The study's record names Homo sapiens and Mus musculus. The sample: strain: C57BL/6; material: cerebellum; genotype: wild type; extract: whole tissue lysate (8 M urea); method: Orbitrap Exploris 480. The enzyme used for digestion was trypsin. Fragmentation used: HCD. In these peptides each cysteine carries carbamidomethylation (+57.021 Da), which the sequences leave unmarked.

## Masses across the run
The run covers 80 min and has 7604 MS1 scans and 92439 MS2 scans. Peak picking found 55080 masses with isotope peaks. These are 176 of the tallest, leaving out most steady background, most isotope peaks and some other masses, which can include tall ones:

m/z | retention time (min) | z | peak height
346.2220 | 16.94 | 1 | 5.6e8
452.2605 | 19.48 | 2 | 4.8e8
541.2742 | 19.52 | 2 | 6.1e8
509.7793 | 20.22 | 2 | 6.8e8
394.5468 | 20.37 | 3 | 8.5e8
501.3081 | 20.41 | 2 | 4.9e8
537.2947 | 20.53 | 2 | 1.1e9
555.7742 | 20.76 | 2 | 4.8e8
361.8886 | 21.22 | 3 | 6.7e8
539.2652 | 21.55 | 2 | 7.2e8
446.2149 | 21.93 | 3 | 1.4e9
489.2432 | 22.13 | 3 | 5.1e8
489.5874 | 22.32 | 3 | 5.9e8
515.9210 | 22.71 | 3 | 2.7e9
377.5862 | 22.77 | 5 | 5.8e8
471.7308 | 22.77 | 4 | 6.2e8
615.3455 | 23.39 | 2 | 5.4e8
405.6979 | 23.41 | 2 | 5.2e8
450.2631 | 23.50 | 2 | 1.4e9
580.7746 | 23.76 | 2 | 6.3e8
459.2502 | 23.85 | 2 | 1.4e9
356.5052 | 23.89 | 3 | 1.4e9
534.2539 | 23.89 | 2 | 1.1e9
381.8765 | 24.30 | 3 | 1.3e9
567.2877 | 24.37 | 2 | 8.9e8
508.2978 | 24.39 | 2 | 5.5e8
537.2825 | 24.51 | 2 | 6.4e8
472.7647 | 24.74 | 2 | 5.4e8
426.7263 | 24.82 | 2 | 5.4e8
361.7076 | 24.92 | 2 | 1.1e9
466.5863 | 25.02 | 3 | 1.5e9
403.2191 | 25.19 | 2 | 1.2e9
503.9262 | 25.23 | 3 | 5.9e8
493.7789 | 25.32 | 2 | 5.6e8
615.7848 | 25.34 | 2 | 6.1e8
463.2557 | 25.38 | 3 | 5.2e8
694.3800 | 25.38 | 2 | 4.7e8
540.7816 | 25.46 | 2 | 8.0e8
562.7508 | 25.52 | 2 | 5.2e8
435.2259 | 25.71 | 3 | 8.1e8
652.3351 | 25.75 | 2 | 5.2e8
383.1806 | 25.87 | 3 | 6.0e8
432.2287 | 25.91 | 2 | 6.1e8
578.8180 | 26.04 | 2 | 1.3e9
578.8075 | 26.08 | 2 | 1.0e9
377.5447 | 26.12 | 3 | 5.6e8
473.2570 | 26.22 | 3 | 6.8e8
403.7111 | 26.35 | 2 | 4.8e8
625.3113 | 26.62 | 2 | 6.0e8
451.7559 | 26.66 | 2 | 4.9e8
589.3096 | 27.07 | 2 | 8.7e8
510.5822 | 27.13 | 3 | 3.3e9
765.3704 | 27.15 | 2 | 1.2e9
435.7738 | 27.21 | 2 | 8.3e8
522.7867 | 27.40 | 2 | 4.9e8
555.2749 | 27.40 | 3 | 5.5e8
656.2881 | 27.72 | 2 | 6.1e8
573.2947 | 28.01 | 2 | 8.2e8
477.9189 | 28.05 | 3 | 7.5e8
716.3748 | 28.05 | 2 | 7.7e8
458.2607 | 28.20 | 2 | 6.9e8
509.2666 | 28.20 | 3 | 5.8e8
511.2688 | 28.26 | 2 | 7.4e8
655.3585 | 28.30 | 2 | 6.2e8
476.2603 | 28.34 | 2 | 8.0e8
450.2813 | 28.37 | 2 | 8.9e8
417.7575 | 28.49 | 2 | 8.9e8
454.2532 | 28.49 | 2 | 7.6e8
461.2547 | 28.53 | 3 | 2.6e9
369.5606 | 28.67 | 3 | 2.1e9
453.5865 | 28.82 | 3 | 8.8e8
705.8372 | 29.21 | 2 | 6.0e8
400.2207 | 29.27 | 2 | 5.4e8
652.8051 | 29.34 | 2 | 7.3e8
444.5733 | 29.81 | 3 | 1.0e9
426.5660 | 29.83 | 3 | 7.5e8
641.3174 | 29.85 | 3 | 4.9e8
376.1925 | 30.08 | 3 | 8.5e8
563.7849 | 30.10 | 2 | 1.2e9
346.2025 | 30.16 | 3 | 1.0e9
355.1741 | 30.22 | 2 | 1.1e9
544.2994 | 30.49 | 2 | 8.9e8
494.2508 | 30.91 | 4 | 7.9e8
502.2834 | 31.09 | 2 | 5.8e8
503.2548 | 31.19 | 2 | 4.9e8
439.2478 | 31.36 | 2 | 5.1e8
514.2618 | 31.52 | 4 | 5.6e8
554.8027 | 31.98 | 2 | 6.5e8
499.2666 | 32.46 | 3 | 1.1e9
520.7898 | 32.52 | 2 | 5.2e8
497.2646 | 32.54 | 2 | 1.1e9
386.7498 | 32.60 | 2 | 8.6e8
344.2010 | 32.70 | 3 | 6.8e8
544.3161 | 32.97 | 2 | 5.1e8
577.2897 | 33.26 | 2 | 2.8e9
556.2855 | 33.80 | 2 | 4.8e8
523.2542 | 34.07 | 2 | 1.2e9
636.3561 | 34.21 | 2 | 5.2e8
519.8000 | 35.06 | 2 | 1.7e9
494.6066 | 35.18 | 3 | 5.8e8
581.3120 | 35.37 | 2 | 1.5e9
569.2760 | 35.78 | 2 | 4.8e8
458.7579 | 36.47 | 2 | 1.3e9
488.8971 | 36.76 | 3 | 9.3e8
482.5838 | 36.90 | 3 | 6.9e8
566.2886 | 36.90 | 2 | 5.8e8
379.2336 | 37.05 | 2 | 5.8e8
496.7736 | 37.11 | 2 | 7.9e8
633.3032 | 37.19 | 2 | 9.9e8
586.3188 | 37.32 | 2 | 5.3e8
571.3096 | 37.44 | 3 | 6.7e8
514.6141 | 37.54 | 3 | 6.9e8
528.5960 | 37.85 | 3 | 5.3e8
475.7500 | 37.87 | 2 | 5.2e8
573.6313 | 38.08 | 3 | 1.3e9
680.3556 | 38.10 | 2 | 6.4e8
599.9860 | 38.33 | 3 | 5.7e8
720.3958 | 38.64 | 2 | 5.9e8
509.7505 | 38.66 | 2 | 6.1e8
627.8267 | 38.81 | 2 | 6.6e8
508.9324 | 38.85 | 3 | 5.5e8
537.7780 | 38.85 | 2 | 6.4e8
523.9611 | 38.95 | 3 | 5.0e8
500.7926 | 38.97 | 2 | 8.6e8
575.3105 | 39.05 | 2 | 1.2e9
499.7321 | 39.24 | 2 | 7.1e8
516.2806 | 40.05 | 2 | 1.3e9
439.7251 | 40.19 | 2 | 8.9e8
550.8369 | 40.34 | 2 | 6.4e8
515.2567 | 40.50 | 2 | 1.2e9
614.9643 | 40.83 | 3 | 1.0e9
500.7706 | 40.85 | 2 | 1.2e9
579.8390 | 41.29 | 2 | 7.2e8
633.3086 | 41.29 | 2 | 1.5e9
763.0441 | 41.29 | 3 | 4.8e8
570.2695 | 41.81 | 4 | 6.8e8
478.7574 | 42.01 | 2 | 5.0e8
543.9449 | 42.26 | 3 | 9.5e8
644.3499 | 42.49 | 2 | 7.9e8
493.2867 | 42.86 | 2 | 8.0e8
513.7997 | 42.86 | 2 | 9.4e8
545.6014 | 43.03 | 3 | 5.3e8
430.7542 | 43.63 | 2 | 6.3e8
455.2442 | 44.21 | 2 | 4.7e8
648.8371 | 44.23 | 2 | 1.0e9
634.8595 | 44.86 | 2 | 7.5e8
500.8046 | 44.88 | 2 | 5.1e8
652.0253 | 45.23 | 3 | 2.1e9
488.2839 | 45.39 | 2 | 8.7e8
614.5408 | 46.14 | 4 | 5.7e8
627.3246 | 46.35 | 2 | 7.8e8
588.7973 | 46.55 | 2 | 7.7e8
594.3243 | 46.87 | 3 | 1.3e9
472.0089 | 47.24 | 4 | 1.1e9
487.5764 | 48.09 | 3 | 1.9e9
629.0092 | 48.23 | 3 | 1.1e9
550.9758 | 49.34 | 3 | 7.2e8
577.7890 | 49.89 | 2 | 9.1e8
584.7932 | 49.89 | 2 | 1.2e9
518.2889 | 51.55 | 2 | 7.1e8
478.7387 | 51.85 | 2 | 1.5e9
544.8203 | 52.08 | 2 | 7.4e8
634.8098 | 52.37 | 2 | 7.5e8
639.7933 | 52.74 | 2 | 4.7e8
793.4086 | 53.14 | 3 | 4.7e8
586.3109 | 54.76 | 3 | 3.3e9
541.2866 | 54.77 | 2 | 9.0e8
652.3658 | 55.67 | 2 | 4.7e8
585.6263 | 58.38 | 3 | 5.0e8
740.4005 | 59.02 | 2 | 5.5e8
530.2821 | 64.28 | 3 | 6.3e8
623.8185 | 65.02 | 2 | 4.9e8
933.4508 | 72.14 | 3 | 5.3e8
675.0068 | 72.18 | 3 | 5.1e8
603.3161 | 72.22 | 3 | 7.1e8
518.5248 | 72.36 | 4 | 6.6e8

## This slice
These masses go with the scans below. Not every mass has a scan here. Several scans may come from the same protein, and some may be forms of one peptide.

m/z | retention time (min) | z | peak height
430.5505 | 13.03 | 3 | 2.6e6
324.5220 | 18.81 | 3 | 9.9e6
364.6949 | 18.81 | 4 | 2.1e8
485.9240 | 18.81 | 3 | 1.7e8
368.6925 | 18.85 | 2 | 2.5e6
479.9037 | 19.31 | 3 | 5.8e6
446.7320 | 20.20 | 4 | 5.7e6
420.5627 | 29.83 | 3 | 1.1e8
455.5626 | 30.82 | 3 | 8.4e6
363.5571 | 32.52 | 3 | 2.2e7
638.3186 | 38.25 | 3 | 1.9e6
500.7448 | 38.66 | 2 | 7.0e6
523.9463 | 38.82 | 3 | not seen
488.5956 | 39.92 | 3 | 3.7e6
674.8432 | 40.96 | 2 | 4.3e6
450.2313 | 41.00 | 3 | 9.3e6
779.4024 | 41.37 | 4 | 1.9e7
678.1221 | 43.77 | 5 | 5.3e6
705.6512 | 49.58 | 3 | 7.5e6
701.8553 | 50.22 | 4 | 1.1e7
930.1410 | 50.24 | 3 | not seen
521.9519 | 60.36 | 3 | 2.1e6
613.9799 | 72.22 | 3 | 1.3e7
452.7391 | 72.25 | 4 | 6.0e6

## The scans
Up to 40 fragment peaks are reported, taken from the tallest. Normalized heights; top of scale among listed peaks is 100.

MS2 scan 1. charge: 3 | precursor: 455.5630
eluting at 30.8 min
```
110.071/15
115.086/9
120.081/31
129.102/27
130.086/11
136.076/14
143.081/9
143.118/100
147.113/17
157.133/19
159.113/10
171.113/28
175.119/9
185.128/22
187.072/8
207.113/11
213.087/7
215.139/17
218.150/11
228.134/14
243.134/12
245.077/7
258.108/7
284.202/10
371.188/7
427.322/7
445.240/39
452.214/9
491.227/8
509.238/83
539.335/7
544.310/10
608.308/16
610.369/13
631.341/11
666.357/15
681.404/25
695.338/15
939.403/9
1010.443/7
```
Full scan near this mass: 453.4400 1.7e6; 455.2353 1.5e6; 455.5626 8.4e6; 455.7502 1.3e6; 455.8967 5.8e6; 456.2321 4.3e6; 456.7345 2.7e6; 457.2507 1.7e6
Top hit: GILAADESVGSM[Oxidation]AK (very high)
Peak labels:
```
110.071/15 ?
115.086/9 internal-AA-28
120.081/31 ?
129.102/27 y1-18
130.086/11 y1-17
136.076/14 ?
143.081/9 internal-AA
143.118/100 a2
147.113/17 y1
157.133/19 internal-LA-28
159.113/10 ?
171.113/28 b2
175.119/9 ?
185.128/22 internal-LA
187.072/8 internal-AD
207.113/11 ?
213.087/7 ?
215.139/17 ?
218.150/11 y2
228.134/14 ?
243.134/12 ?
245.077/7 internal-DE
258.108/7 internal-AAD
284.202/10 ?
371.188/7 ?
427.322/7 ?
445.240/39 y5-64
452.214/9 y4
491.227/8 y5-18
509.238/83 y5
539.335/7 ?
544.310/10 y6-64
608.308/16 y6
610.369/13 ?
631.341/11 y7-64
666.357/15 ?
681.404/25 ?
695.338/15 y7
939.403/9 y9
1010.443/7 y10
```

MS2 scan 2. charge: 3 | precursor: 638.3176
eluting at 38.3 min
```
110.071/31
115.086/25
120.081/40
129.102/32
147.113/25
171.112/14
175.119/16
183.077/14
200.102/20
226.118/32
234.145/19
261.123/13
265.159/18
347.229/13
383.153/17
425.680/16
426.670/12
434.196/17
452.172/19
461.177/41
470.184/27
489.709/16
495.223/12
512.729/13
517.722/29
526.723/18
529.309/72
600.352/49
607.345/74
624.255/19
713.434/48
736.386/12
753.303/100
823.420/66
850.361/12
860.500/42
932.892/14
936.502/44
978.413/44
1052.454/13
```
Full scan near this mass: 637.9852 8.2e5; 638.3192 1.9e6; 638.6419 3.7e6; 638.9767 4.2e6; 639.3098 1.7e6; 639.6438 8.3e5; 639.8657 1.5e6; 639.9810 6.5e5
Top hit: HM[Oxidation]DHVESSLFIAPGTVR isolated at M+1 (moderate) / HMDH[Oxidation]VESSLFIAPGTVR isolated at M+1 (very low) / H[Oxidation]MDHVESSLFIAPGTVR isolated at M+1 (very low)
The fragments leave the site open.
Peak labels (top candidate):
```
110.071/31 immonium H
115.086/25 ?
120.081/40 immonium F
129.102/32 ?
147.113/25 ?
171.112/14 ?
175.119/16 y1
183.077/14 ?
200.102/20 ?
226.118/32 internal-APG
234.145/19 ?
261.123/13 ?
265.159/18 y5^2
347.229/13 ?
383.153/17 b6^2
425.680/16 ?
426.670/12 b7^2
434.196/17 ?
452.172/19 ?
461.177/41 b8-18^2
470.184/27 b8^2
489.709/16 ?
495.223/12 ?
512.729/13 ?
517.722/29 b9-18^2
526.723/18 b9^2
529.309/72 y5
600.352/49 y6
607.345/74 ?
624.255/19 ?
713.434/48 y7
736.386/12 ?
753.303/100 ?
823.420/66 ?
850.361/12 ?
860.500/42 y8
932.892/14 ?
936.502/44 ?
978.413/44 ?
1052.454/13 b9
```

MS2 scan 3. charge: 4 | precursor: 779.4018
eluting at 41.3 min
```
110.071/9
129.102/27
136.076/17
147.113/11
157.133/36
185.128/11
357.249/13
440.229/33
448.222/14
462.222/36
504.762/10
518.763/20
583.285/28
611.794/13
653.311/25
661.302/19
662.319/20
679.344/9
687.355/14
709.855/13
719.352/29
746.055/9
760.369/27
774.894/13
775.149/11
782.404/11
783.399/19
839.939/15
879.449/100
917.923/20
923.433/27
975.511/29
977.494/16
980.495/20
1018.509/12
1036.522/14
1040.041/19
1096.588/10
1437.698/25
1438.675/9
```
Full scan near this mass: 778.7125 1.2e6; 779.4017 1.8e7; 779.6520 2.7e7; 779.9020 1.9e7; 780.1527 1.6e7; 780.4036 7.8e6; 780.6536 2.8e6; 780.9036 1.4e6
Top hit: ALSDHHVYLEGTLLKPNM[Oxidation]VTPGHACPIK (very high)
Peak labels:
```
110.071/9 immonium H
129.102/27 y1-18
136.076/17 immonium Y
147.113/11 y1
157.133/36 a2
185.128/11 b2
357.249/13 y3
440.229/33 y8^2
448.222/14 ?
462.222/36 b8^2
504.762/10 ?
518.763/20 b9^2
583.285/28 b10^2
611.794/13 b11^2
653.311/25 b12-18^2
661.302/19 b6
662.319/20 b12^2
679.344/9 b18^3
687.355/14 y13-64^2
709.855/13 b13-18^2
719.352/29 y13^2
746.055/9 b20^3
760.369/27 b7
774.894/13 precursor-18^4
775.149/11 precursor-17^4
782.404/11 y7
783.399/19 y14^2
839.939/15 y15^2
879.449/100 y8
917.923/20 ?
923.433/27 b8
975.511/29 y18^2
977.494/16 y26^3
980.495/20 y9
1018.509/12 b18^2
1036.522/14 b9
1040.041/19 y19^2
1096.588/10 y20^2
1437.698/25 y13
1438.675/9 ?
```

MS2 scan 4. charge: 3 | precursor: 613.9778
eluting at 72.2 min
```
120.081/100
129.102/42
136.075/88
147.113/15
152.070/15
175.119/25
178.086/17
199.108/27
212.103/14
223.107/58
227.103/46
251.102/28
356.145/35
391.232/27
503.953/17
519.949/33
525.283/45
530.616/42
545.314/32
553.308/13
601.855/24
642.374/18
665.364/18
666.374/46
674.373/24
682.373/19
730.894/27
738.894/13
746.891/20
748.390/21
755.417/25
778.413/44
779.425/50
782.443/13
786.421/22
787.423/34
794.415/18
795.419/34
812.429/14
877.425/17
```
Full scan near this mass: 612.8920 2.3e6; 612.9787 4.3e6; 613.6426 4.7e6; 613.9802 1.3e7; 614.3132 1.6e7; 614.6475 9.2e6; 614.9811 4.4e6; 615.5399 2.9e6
Top hit: unassigned

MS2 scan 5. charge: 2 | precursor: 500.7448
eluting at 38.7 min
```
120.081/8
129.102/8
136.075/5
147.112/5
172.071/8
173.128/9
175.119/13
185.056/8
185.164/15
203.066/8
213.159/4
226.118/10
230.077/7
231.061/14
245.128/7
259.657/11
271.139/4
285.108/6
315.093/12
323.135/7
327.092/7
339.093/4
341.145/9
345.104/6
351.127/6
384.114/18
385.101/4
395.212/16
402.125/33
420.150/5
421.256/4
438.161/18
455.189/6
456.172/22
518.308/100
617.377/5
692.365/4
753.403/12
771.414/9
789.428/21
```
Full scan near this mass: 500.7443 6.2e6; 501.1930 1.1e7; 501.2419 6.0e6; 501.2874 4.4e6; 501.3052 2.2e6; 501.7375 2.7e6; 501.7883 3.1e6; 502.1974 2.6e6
Top hit: no peptide assigned

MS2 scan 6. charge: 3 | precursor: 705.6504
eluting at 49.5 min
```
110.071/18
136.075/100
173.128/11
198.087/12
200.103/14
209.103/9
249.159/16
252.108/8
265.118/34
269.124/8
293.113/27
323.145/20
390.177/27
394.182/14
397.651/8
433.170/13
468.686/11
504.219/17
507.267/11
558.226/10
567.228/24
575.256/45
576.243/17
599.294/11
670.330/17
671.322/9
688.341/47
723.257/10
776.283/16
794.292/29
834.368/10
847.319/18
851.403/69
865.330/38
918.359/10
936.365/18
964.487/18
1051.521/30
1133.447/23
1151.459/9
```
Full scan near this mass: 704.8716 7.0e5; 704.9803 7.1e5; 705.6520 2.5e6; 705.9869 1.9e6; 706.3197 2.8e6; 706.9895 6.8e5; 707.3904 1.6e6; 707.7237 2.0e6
Top hit: YEGSGDGGAAAQSLYIANHAY (very high)
Peak labels:
```
110.071/18 immonium H
136.075/100 immonium Y
173.128/11 ?
198.087/12 ?
200.103/14 internal-AQ
209.103/9 internal-HA
249.159/16 ?
252.108/8 internal-NH
265.118/34 a2
269.124/8 ?
293.113/27 b2
323.145/20 internal-ANH
390.177/27 y3
394.182/14 internal-ANHA
397.651/8 ?
433.170/13 ?
468.686/11 ?
504.219/17 y4
507.267/11 ?
558.226/10 y5-17
567.228/24 ?
575.256/45 y5
576.243/17 ?
599.294/11 ?
670.330/17 ?
671.322/9 ?
688.341/47 y6
723.257/10 b8
776.283/16 b9-18
794.292/29 b9
834.368/10 ?
847.319/18 b10-18
851.403/69 y7
865.330/38 b10
918.359/10 b11-18
936.365/18 b11
964.487/18 y8
1051.521/30 y9
1133.447/23 b13-18
1151.459/9 b13
```

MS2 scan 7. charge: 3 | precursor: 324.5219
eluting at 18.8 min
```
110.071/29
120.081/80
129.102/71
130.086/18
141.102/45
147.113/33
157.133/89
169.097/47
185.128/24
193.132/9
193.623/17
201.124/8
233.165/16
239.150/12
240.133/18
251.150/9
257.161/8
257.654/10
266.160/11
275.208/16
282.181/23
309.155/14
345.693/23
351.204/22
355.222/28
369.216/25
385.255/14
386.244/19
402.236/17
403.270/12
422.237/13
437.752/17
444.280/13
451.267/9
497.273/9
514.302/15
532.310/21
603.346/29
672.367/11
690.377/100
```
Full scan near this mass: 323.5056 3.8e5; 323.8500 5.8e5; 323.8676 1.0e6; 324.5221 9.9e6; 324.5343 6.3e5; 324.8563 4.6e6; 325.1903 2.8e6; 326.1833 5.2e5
Top hit: PALSAEQKK (very high)
Peak labels:
```
110.071/29 ?
120.081/80 ?
129.102/71 y1-18
130.086/18 y1-17
141.102/45 a2
147.113/33 y1
157.133/89 internal-AL-28
169.097/47 b2
185.128/24 internal-AL
193.132/9 ?
193.623/17 y3-17^2
201.124/8 internal-LS
233.165/16 ?
239.150/12 ?
240.133/18 ?
251.150/9 ?
257.161/8 internal-QK
257.654/10 y4-18^2
266.160/11 ?
275.208/16 y2
282.181/23 b3
309.155/14 ?
345.693/23 y6^2
351.204/22 b4-18
355.222/28 ?
369.216/25 b4
385.255/14 y3-18
386.244/19 y3-17
402.236/17 y7^2
403.270/12 y3
422.237/13 b5-18
437.752/17 y8^2
444.280/13 ?
451.267/9 ?
497.273/9 ?
514.302/15 y4-18
532.310/21 y4
603.346/29 y5
672.367/11 y6-18
690.377/100 y6
```

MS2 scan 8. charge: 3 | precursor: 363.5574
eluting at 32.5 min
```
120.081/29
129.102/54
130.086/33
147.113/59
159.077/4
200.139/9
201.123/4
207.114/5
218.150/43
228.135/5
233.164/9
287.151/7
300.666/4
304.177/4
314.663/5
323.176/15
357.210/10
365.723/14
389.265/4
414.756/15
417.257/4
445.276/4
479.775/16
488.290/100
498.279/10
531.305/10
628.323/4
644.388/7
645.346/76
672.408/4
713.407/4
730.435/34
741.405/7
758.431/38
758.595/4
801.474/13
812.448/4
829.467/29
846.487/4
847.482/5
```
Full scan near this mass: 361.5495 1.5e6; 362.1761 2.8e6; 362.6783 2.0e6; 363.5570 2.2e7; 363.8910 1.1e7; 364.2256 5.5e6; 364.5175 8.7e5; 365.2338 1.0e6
Top hit: IFRLNNIAK (very high)
Peak labels:
```
120.081/29 immonium F
129.102/54 y1-18
130.086/33 y1-17
147.113/59 y1
159.077/4 ?
200.139/9 y2-18
201.123/4 y2-17
207.114/5 ?
218.150/43 y2
228.135/5 internal-LN
233.164/9 a2
287.151/7 ?
300.666/4 ?
304.177/4 internal-FR
314.663/5 ?
323.176/15 ?
357.210/10 ?
365.723/14 ?
389.265/4 a3
414.756/15 y7^2
417.257/4 b3
445.276/4 y4
479.775/16 y8-17^2
488.290/100 y8^2
498.279/10 internal-RLNN
531.305/10 internal-FRLN
628.323/4 ?
644.388/7 b5
645.346/76 ?
672.408/4 y6
713.407/4 ?
730.435/34 a6
741.405/7 b6-17
758.431/38 b6
758.595/4 ?
801.474/13 ?
812.448/4 ?
829.467/29 ?
846.487/4 ?
847.482/5 ?
```

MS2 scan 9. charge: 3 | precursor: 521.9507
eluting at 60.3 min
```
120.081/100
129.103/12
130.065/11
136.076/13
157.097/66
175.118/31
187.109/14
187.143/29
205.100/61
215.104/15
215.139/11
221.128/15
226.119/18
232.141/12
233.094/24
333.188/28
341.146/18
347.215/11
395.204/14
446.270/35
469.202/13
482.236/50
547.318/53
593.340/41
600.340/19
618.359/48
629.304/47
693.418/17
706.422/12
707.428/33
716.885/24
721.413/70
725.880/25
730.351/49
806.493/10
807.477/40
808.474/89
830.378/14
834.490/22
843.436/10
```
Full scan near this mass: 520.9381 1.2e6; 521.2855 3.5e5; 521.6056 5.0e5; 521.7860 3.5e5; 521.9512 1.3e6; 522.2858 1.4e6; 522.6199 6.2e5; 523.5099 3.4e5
Top hit: LPRPWALTFSYGR (very high)
Peak labels:
```
120.081/100 immonium F
129.103/12 ?
130.065/11 ?
136.076/13 immonium Y
157.097/66 ?
175.118/31 y1
187.109/14 ?
187.143/29 ?
205.100/61 ?
215.104/15 ?
215.139/11 ?
221.128/15 ?
226.119/18 ?
232.141/12 y2
233.094/24 ?
333.188/28 ?
341.146/18 ?
347.215/11 ?
395.204/14 y3
446.270/35 ?
469.202/13 ?
482.236/50 y4
547.318/53 ?
593.340/41 ?
600.340/19 ?
618.359/48 ?
629.304/47 y5
693.418/17 a6
706.422/12 ?
707.428/33 ?
716.885/24 y12-18^2
721.413/70 b6
725.880/25 y12^2
730.351/49 y6
806.493/10 ?
807.477/40 ?
808.474/89 ?
830.378/14 ?
834.490/22 b7
843.436/10 y7
```

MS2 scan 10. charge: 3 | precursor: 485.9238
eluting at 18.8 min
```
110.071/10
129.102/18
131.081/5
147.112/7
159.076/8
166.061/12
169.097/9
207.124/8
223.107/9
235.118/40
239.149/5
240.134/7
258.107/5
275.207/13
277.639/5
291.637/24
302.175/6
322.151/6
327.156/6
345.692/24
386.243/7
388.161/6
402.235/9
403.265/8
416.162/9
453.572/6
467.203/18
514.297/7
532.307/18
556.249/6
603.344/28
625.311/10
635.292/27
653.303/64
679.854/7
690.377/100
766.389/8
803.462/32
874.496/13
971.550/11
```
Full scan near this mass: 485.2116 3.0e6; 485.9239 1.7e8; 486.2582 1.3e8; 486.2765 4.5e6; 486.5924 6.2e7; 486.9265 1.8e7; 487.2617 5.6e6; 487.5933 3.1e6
Relative to scan 7, the neutral mass is about 484.21 Da heavier. The two peak together, so the shorter may have broken off the longer in the ion source. The peaks in common include scan 7's y1, y2, y3, y4, y5, y6, y6^2 and y7^2. Moved by the same mass, divided by the ion's charge: that scan's b2 to 653.303 (b6 here), b3 to 766.389 (b7 here), y8^2 to 679.854 (y12^2 here).
Top hit: PHSYPALSAEQKK (very high)
Peak labels:
```
110.071/10 immonium H
129.102/18 y1-18
131.081/5 internal-SA-28
147.112/7 y1
159.076/8 internal-SA
166.061/12 ?
169.097/9 internal-PA
207.124/8 a2
223.107/9 ?
235.118/40 b2
239.149/5 ?
240.134/7 ?
258.107/5 internal-EQ
275.207/13 y2
277.639/5 ?
291.637/24 b5^2
302.175/6 y5^2
322.151/6 b3
327.156/6 b6^2
345.692/24 y6^2
386.243/7 y3-17
388.161/6 internal-HSY
402.235/9 y7^2
403.265/8 y3
416.162/9 ?
453.572/6 y12^3
467.203/18 b4-18
514.297/7 y4-18
532.307/18 y4
556.249/6 ?
603.344/28 y5
625.311/10 a6
635.292/27 b6-18
653.303/64 b6
679.854/7 y12^2
690.377/100 y6
766.389/8 b7
803.462/32 y7
874.496/13 y8
971.550/11 y9
```

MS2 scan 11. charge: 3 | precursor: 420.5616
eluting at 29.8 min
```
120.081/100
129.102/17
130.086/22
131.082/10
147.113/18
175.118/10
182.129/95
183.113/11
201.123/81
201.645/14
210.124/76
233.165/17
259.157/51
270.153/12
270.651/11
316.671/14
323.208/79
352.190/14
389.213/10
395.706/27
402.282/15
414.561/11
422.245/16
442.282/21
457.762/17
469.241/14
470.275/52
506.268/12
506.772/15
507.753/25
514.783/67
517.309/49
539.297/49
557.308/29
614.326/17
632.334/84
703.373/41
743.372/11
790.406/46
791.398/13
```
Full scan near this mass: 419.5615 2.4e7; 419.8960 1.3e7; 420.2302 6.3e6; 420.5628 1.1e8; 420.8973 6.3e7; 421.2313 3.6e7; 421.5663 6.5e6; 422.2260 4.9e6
Top hit: not identified

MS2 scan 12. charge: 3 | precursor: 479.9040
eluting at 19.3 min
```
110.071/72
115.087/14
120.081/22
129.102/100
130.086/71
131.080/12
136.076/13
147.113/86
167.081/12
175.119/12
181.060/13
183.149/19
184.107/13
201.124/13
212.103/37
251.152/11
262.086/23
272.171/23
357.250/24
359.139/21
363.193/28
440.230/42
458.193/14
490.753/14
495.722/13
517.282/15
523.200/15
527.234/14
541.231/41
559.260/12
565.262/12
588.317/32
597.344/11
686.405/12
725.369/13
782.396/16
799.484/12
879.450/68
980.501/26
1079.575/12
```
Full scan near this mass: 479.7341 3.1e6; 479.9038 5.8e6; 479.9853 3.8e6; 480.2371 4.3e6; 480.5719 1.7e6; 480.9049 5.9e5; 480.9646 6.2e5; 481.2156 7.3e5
Against scan 3, this peptide measures about 1676.89 Da lighter. Shared peaks include that scan's y1, y3, y7, y8, y8^2 and y9.
Top hit: PNM[Oxidation]VTPGHACPIK (very high)
Peak labels:
```
110.071/72 immonium H
115.087/14 ?
120.081/22 ?
129.102/100 y1-18
130.086/71 y1-17
131.080/12 ?
136.076/13 ?
147.113/86 y1
167.081/12 ?
175.119/12 ?
181.060/13 ?
183.149/19 ?
184.107/13 a2
201.124/13 internal-VT
212.103/37 b2
251.152/11 ?
262.086/23 internal-NM[Oxidation]
272.171/23 ?
357.250/24 y3
359.139/21 b3
363.193/28 y6^2
440.230/42 y8^2
458.193/14 ?
490.753/14 y9^2
495.722/13 ?
517.282/15 y4
523.200/15 ?
527.234/14 ?
541.231/41 b10^2
559.260/12 b5
565.262/12 ?
588.317/32 y5
597.344/11 ?
686.405/12 ?
725.369/13 y6
782.396/16 y7
799.484/12 ?
879.450/68 y8
980.501/26 y9
1079.575/12 y10
```

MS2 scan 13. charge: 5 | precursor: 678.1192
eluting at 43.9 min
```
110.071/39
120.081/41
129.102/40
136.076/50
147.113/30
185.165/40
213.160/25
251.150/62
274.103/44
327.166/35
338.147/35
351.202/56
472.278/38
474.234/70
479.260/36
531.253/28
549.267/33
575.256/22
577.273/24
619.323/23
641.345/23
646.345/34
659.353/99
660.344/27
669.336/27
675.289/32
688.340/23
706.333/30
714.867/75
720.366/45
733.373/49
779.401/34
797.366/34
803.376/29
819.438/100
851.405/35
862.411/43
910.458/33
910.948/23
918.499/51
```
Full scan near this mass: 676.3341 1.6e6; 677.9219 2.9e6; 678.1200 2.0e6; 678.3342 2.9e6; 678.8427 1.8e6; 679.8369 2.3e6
Top hit: RAEM[Oxidation]NGLAAQGRYEGSGDGGAAAQSLYIANHAY isolated at M+1 (low)
Peak labels:
```
110.071/39 immonium H
120.081/41 ?
129.102/40 ?
136.076/50 immonium Y
147.113/30 ?
185.165/40 ?
213.160/25 ?
251.150/62 ?
274.103/44 internal-EGS
327.166/35 ?
338.147/35 b6^2
351.202/56 ?
472.278/38 ?
474.234/70 y8-17^2
479.260/36 ?
531.253/28 ?
549.267/33 ?
575.256/22 y5
577.273/24 ?
619.323/23 ?
641.345/23 ?
646.345/34 ?
659.353/99 ?
660.344/27 ?
669.336/27 ?
675.289/32 b6
688.340/23 y6
706.333/30 ?
714.867/75 ?
720.366/45 ?
733.373/49 ?
779.401/34 ?
797.366/34 ?
803.376/29 ?
819.438/100 ?
851.405/35 y7
862.411/43 ?
910.458/33 ?
910.948/23 ?
918.499/51 ?
```

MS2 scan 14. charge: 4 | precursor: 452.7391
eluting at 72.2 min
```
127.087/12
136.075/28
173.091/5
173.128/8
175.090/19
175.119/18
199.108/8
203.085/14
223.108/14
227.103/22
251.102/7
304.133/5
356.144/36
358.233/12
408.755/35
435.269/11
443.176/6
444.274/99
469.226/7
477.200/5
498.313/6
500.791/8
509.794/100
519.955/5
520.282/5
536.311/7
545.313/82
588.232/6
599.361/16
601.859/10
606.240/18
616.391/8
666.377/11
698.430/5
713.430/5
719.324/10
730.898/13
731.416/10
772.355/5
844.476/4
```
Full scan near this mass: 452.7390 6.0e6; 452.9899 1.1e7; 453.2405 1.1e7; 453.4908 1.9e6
Top hit: YSPEEIAMATVTALRR (very high)
Peak labels:
```
127.087/12 ?
136.075/28 immonium Y
173.091/5 internal-AT
173.128/8 ?
175.090/19 internal-AM-28
175.119/18 y1
199.108/8 internal-PE-28
203.085/14 internal-AM
223.108/14 a2
227.103/22 internal-PE
251.102/7 b2
304.133/5 internal-MAT
356.144/36 internal-PEE
358.233/12 y6^2
408.755/35 y7^2
435.269/11 y8-18^2
443.176/6 internal-SPEE
444.274/99 y8^2
469.226/7 internal-PEEI
477.200/5 b4
498.313/6 y4-17
500.791/8 y9-18^2
509.794/100 y9^2
519.955/5 y14^3
520.282/5 ?
536.311/7 y10-18^2
545.313/82 y10^2
588.232/6 b5-18
599.361/16 y5-17
601.859/10 y11^2
606.240/18 b5
616.391/8 y5
666.377/11 y12^2
698.430/5 y6-17
713.430/5 ?
719.324/10 b6
730.898/13 y13^2
731.416/10 ?
772.355/5 b7-18
844.476/4 ?
```

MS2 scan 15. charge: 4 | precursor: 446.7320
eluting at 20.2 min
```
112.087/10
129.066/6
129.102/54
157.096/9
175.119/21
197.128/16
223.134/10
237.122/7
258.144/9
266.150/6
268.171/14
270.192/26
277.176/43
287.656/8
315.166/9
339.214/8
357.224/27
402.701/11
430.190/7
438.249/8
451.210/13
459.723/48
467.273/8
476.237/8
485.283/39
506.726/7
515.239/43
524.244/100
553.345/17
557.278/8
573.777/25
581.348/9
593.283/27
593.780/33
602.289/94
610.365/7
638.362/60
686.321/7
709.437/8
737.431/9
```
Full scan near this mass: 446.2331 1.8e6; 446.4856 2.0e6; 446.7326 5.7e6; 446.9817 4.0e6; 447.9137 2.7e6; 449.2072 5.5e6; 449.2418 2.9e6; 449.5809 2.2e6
Top hit: no peptide assigned

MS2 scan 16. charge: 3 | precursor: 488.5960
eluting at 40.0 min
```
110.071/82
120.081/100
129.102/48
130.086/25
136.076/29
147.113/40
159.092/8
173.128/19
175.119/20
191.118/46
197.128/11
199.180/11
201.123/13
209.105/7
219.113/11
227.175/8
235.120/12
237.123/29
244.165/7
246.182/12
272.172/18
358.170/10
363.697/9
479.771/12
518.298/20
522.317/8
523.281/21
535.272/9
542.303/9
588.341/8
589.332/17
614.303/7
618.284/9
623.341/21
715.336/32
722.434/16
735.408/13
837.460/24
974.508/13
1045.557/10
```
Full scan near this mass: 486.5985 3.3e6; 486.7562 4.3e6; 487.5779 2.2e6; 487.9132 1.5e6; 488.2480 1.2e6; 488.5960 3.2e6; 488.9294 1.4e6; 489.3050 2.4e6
Top hit: AFSIAHDSLHIPR (very high)
Peak labels:
```
110.071/82 immonium H
120.081/100 immonium F
129.102/48 ?
130.086/25 ?
136.076/29 ?
147.113/40 ?
159.092/8 ?
173.128/19 internal-SI-28
175.119/20 y1
191.118/46 a2
197.128/11 ?
199.180/11 ?
201.123/13 internal-SI
209.105/7 internal-AH
219.113/11 b2
227.175/8 ?
235.120/12 ?
237.123/29 ?
244.165/7 ?
246.182/12 ?
272.172/18 y2
358.170/10 ?
363.697/9 ?
479.771/12 ?
518.298/20 ?
522.317/8 y4
523.281/21 y9^2
535.272/9 ?
542.303/9 ?
588.341/8 ?
589.332/17 ?
614.303/7 ?
618.284/9 ?
623.341/21 y11^2
715.336/32 ?
722.434/16 y6
735.408/13 ?
837.460/24 y7
974.508/13 y8
1045.557/10 y9
```

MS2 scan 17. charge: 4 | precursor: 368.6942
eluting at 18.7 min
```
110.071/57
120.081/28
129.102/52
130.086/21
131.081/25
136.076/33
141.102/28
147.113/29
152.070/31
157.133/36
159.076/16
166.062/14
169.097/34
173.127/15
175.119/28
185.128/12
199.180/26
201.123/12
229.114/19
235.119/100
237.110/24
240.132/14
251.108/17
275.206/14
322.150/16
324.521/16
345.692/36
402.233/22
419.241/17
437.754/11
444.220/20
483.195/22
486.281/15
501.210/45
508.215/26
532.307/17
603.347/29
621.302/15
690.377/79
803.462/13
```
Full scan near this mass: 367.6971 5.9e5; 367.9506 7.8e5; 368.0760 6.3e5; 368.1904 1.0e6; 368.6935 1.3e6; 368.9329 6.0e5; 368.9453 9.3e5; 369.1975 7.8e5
Top hit: no confident match

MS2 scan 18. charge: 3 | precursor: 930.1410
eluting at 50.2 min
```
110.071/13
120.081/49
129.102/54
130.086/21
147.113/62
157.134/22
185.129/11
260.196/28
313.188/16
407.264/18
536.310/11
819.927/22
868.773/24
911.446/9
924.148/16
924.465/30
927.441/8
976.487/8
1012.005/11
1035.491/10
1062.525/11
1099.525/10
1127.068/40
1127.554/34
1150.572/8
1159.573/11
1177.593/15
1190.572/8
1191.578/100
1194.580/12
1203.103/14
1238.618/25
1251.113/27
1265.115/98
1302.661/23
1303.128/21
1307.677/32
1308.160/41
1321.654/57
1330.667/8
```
Top hit: ALQASALNAWRGQRDNAGAATEEFIK (high)
Peak labels:
```
110.071/13 ?
120.081/49 immonium F
129.102/54 y1-18
130.086/21 y1-17
147.113/62 y1
157.134/22 a2
185.129/11 b2
260.196/28 y2
313.188/16 b3
407.264/18 y3
536.310/11 y4
819.927/22 b15^2
868.773/24 y24^3
911.446/9 ?
924.148/16 precursor-18^3
924.465/30 precursor-17^3
927.441/8 ?
976.487/8 b19^2
1012.005/11 b20^2
1035.491/10 ?
1062.525/11 b21^2
1099.525/10 ?
1127.068/40 b22^2
1127.554/34 ?
1150.572/8 y11
1159.573/11 y21^2
1177.593/15 ?
1190.572/8 ?
1191.578/100 b23^2
1194.580/12 y22-17^2
1203.103/14 y22^2
1238.618/25 y23^2
1251.113/27 ?
1265.115/98 b24^2
1302.661/23 y24^2
1303.128/21 ?
1307.677/32 ?
1308.160/41 ?
1321.654/57 b25^2
1330.667/8 ?
```

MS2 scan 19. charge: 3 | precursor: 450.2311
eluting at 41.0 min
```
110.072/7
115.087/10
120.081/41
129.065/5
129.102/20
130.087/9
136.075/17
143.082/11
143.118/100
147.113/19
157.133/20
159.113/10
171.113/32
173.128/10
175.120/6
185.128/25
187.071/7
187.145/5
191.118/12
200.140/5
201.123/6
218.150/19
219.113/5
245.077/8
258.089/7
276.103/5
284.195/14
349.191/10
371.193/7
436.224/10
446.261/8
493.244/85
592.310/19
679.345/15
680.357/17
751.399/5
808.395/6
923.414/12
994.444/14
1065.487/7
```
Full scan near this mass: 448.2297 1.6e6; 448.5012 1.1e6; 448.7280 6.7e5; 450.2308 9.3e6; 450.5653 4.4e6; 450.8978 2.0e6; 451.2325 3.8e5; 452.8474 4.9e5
Relative to scan 1, the neutral mass is about 16.00 Da lighter. Shared peaks include scan 1's b2, y1 and y2. Moved by the same mass: scan 1's y4 to 436.224, y5 to 493.244, y6 to 592.310, y7 to 679.345, y9 to 923.414.
Top hit: GILAADESVGSMAK (very high)
Peak labels:
```
110.072/7 ?
115.087/10 internal-AA-28
120.081/41 ?
129.065/5 ?
129.102/20 y1-18
130.087/9 y1-17
136.075/17 ?
143.082/11 internal-AA
143.118/100 a2
147.113/19 y1
157.133/20 internal-LA-28
159.113/10 ?
171.113/32 b2
173.128/10 ?
175.120/6 ?
185.128/25 internal-LA
187.071/7 internal-AD
187.145/5 ?
191.118/12 ?
200.140/5 y2-18
201.123/6 y2-17
218.150/19 y2
219.113/5 ?
245.077/8 internal-DE
258.089/7 internal-GSM-18
276.103/5 internal-GSM
284.195/14 b3
349.191/10 y3
371.193/7 internal-LAAD
436.224/10 y4
446.261/8 ?
493.244/85 y5
592.310/19 y6
679.345/15 y7
680.357/17 ?
751.399/5 ?
808.395/6 y8
923.414/12 y9
994.444/14 y10
1065.487/7 y11
```

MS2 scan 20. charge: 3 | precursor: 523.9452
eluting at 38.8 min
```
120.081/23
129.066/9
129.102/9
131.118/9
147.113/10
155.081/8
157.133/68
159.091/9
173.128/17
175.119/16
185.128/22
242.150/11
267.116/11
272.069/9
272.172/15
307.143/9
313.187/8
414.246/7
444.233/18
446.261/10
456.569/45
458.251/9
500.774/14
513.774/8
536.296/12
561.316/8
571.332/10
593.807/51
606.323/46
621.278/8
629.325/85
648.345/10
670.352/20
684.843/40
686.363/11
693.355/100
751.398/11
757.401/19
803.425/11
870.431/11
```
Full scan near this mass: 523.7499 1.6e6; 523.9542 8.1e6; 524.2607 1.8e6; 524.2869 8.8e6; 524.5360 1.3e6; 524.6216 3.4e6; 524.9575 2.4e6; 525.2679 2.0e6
Relative to scan 18, this peptide measures about 1218.59 Da lighter. Recurring here: scan 18's b2 and b3. Moved by the same mass, divided by the ion's charge: scan 18's y22^2 to 593.807 (y10^2 here), y23^2 to 629.325 (y11^2 here), y24^2 to 693.355 (y12^2 here).
Top hit: ALQAS[Formyl]ALNAWRGQR (high)
Peak labels:
```
120.081/23 ?
129.066/9 ?
129.102/9 ?
131.118/9 ?
147.113/10 ?
155.081/8 ?
157.133/68 a2
159.091/9 immonium W
173.128/17 ?
175.119/16 y1
185.128/22 b2
242.150/11 internal-LQ
267.116/11 ?
272.069/9 ?
272.172/15 ?
307.143/9 ?
313.187/8 b3
414.246/7 ?
444.233/18 y7^2
446.261/10 ?
456.569/45 ?
458.251/9 ?
500.774/14 y8^2
513.774/8 ?
536.296/12 y9^2
561.316/8 ?
571.332/10 ?
593.807/51 y10^2
606.323/46 ?
621.278/8 ?
629.325/85 y11^2
648.345/10 ?
670.352/20 ?
684.843/40 y12-17^2
686.363/11 ?
693.355/100 y12^2
751.398/11 ?
757.401/19 ?
803.425/11 ?
870.431/11 y7-17
```

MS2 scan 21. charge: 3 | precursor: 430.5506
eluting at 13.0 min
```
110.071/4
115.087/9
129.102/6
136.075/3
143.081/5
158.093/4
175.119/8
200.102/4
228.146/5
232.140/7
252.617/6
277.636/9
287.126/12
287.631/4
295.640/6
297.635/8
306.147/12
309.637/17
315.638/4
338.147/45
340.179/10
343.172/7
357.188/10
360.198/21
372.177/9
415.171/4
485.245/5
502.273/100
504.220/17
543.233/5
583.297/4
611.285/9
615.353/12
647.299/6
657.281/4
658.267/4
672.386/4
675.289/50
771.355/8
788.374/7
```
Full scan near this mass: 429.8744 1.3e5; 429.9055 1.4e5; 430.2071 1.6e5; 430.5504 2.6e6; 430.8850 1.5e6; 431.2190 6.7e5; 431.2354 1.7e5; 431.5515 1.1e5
Top hit: RAEM[Oxidation]NGLAAQGR (very high)
Peak labels:
```
110.071/4 ?
115.087/9 internal-AA-28
129.102/6 ?
136.075/3 ?
143.081/5 internal-AA
158.093/4 y1-17
175.119/8 y1
200.102/4 internal-AQ
228.146/5 b2
232.140/7 y2
252.617/6 b4^2
277.636/9 ?
287.126/12 ?
287.631/4 ?
295.640/6 ?
297.635/8 ?
306.147/12 ?
309.637/17 b5^2
315.638/4 ?
338.147/45 b6^2
340.179/10 ?
343.172/7 y3-17
357.188/10 b3
360.198/21 y3
372.177/9 ?
415.171/4 ?
485.245/5 y5-17
502.273/100 y5
504.220/17 b4
543.233/5 ?
583.297/4 ?
611.285/9 ?
615.353/12 y6
647.299/6 ?
657.281/4 b6-18
658.267/4 b6-17
672.386/4 y7
675.289/50 b6
771.355/8 b7-17
788.374/7 b7
```

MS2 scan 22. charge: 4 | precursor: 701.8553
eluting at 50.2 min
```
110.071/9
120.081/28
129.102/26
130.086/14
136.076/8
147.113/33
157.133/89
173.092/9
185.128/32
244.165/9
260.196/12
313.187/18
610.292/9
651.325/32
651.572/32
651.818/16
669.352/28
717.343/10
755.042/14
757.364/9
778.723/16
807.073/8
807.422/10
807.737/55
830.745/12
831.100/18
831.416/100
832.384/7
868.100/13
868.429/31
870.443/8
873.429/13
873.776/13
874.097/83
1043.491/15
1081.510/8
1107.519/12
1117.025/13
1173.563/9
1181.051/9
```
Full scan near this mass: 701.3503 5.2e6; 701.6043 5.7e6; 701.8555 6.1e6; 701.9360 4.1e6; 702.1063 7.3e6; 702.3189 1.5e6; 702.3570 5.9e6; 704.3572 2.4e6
Top hit: ALQASALNAW[Oxidation]RGQRDNAGAATEEFIK (very low)
Peak labels:
```
110.071/9 ?
120.081/28 immonium F
129.102/26 y1-18
130.086/14 y1-17
136.076/8 ?
147.113/33 y1
157.133/89 a2
173.092/9 internal-AT
185.128/32 b2
244.165/9 ?
260.196/12 y2
313.187/18 b3
610.292/9 ?
651.325/32 ?
651.572/32 ?
651.818/16 ?
669.352/28 ?
717.343/10 y19^3
755.042/14 y20^3
757.364/9 ?
778.723/16 y21^3
807.073/8 ?
807.422/10 ?
807.737/55 y22^3
830.745/12 ?
831.100/18 ?
831.416/100 y23^3
832.384/7 ?
868.100/13 ?
868.429/31 ?
870.443/8 ?
873.429/13 y16-17^2
873.776/13 ?
874.097/83 y24^3
1043.491/15 ?
1081.510/8 ?
1107.519/12 ?
1117.025/13 ?
1173.563/9 ?
1181.051/9 ?
```

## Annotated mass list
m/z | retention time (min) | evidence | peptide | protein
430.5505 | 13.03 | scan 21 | RAEM[Oxidation]NGLAAQGR | Aldoc
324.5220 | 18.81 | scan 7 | PALSAEQKK | Aldoc
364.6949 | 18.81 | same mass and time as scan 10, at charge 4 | PHSYPALSAEQKK | Aldoc
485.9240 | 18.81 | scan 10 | PHSYPALSAEQKK | Aldoc
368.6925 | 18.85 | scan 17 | unlabelled | -
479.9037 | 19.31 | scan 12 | PNM[Oxidation]VTPGHACPIK | Aldoc
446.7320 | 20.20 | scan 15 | unlabelled | -
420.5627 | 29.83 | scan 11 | unlabelled | -
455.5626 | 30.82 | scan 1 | GILAADESVGSM[Oxidation]AK | Aldoc
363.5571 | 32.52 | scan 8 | IFRLNNIAK | Clmn
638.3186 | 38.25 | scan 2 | HM[Oxidation]DHVESSLFIAPGTVR isolated at M+1 (site uncertain) | Clmn
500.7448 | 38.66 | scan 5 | unlabelled | -
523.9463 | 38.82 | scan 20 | ALQAS[Formyl]ALNAWRGQR | Aldoc
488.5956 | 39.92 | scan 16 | AFSIAHDSLHIPR | Clmn
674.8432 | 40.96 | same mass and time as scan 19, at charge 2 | GILAADESVGSMAK | Aldoc
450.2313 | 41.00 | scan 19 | GILAADESVGSMAK | Aldoc
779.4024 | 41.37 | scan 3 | ALSDHHVYLEGTLLKPNM[Oxidation]VTPGHACPIK | Aldoc
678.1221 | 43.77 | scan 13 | RAEM[Oxidation]NGLAAQGRYEGSGDGGAAAQSLYIANHAY isolated at M+1 (uncertain) | Aldoc, if the peptide is right
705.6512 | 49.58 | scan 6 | YEGSGDGGAAAQSLYIANHAY | Aldoc
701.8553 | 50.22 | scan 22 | ALQASALNAW[Oxidation]RGQRDNAGAATEEFIK (only a guess) | Aldoc, if the peptide is right
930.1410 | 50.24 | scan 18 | ALQASALNAWRGQRDNAGAATEEFIK | Aldoc
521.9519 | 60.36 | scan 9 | LPRPWALTFSYGR | Aldoc
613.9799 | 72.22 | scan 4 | unlabelled | -
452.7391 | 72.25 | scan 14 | YSPEEIAMATVTALRR | Aldoc

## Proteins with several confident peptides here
- Scans 1, 3, 6, 7, 9, 10, 12, 14, 18, 19, 20 and 21: 11 peptides of Fructose-bisphosphate aldolase C (Aldoc, P05063). These scans cover residues 2-14, 29-42, 216-259 and 292-363 of its 363 residues. Scans 13 and 22 may belong here too.
- Scans 2, 8 and 16: 3 peptides of Calmin (Clmn, Q8C5W0). These scans cover residues 91-99, 250-262 and 888-904 of its 1052 residues.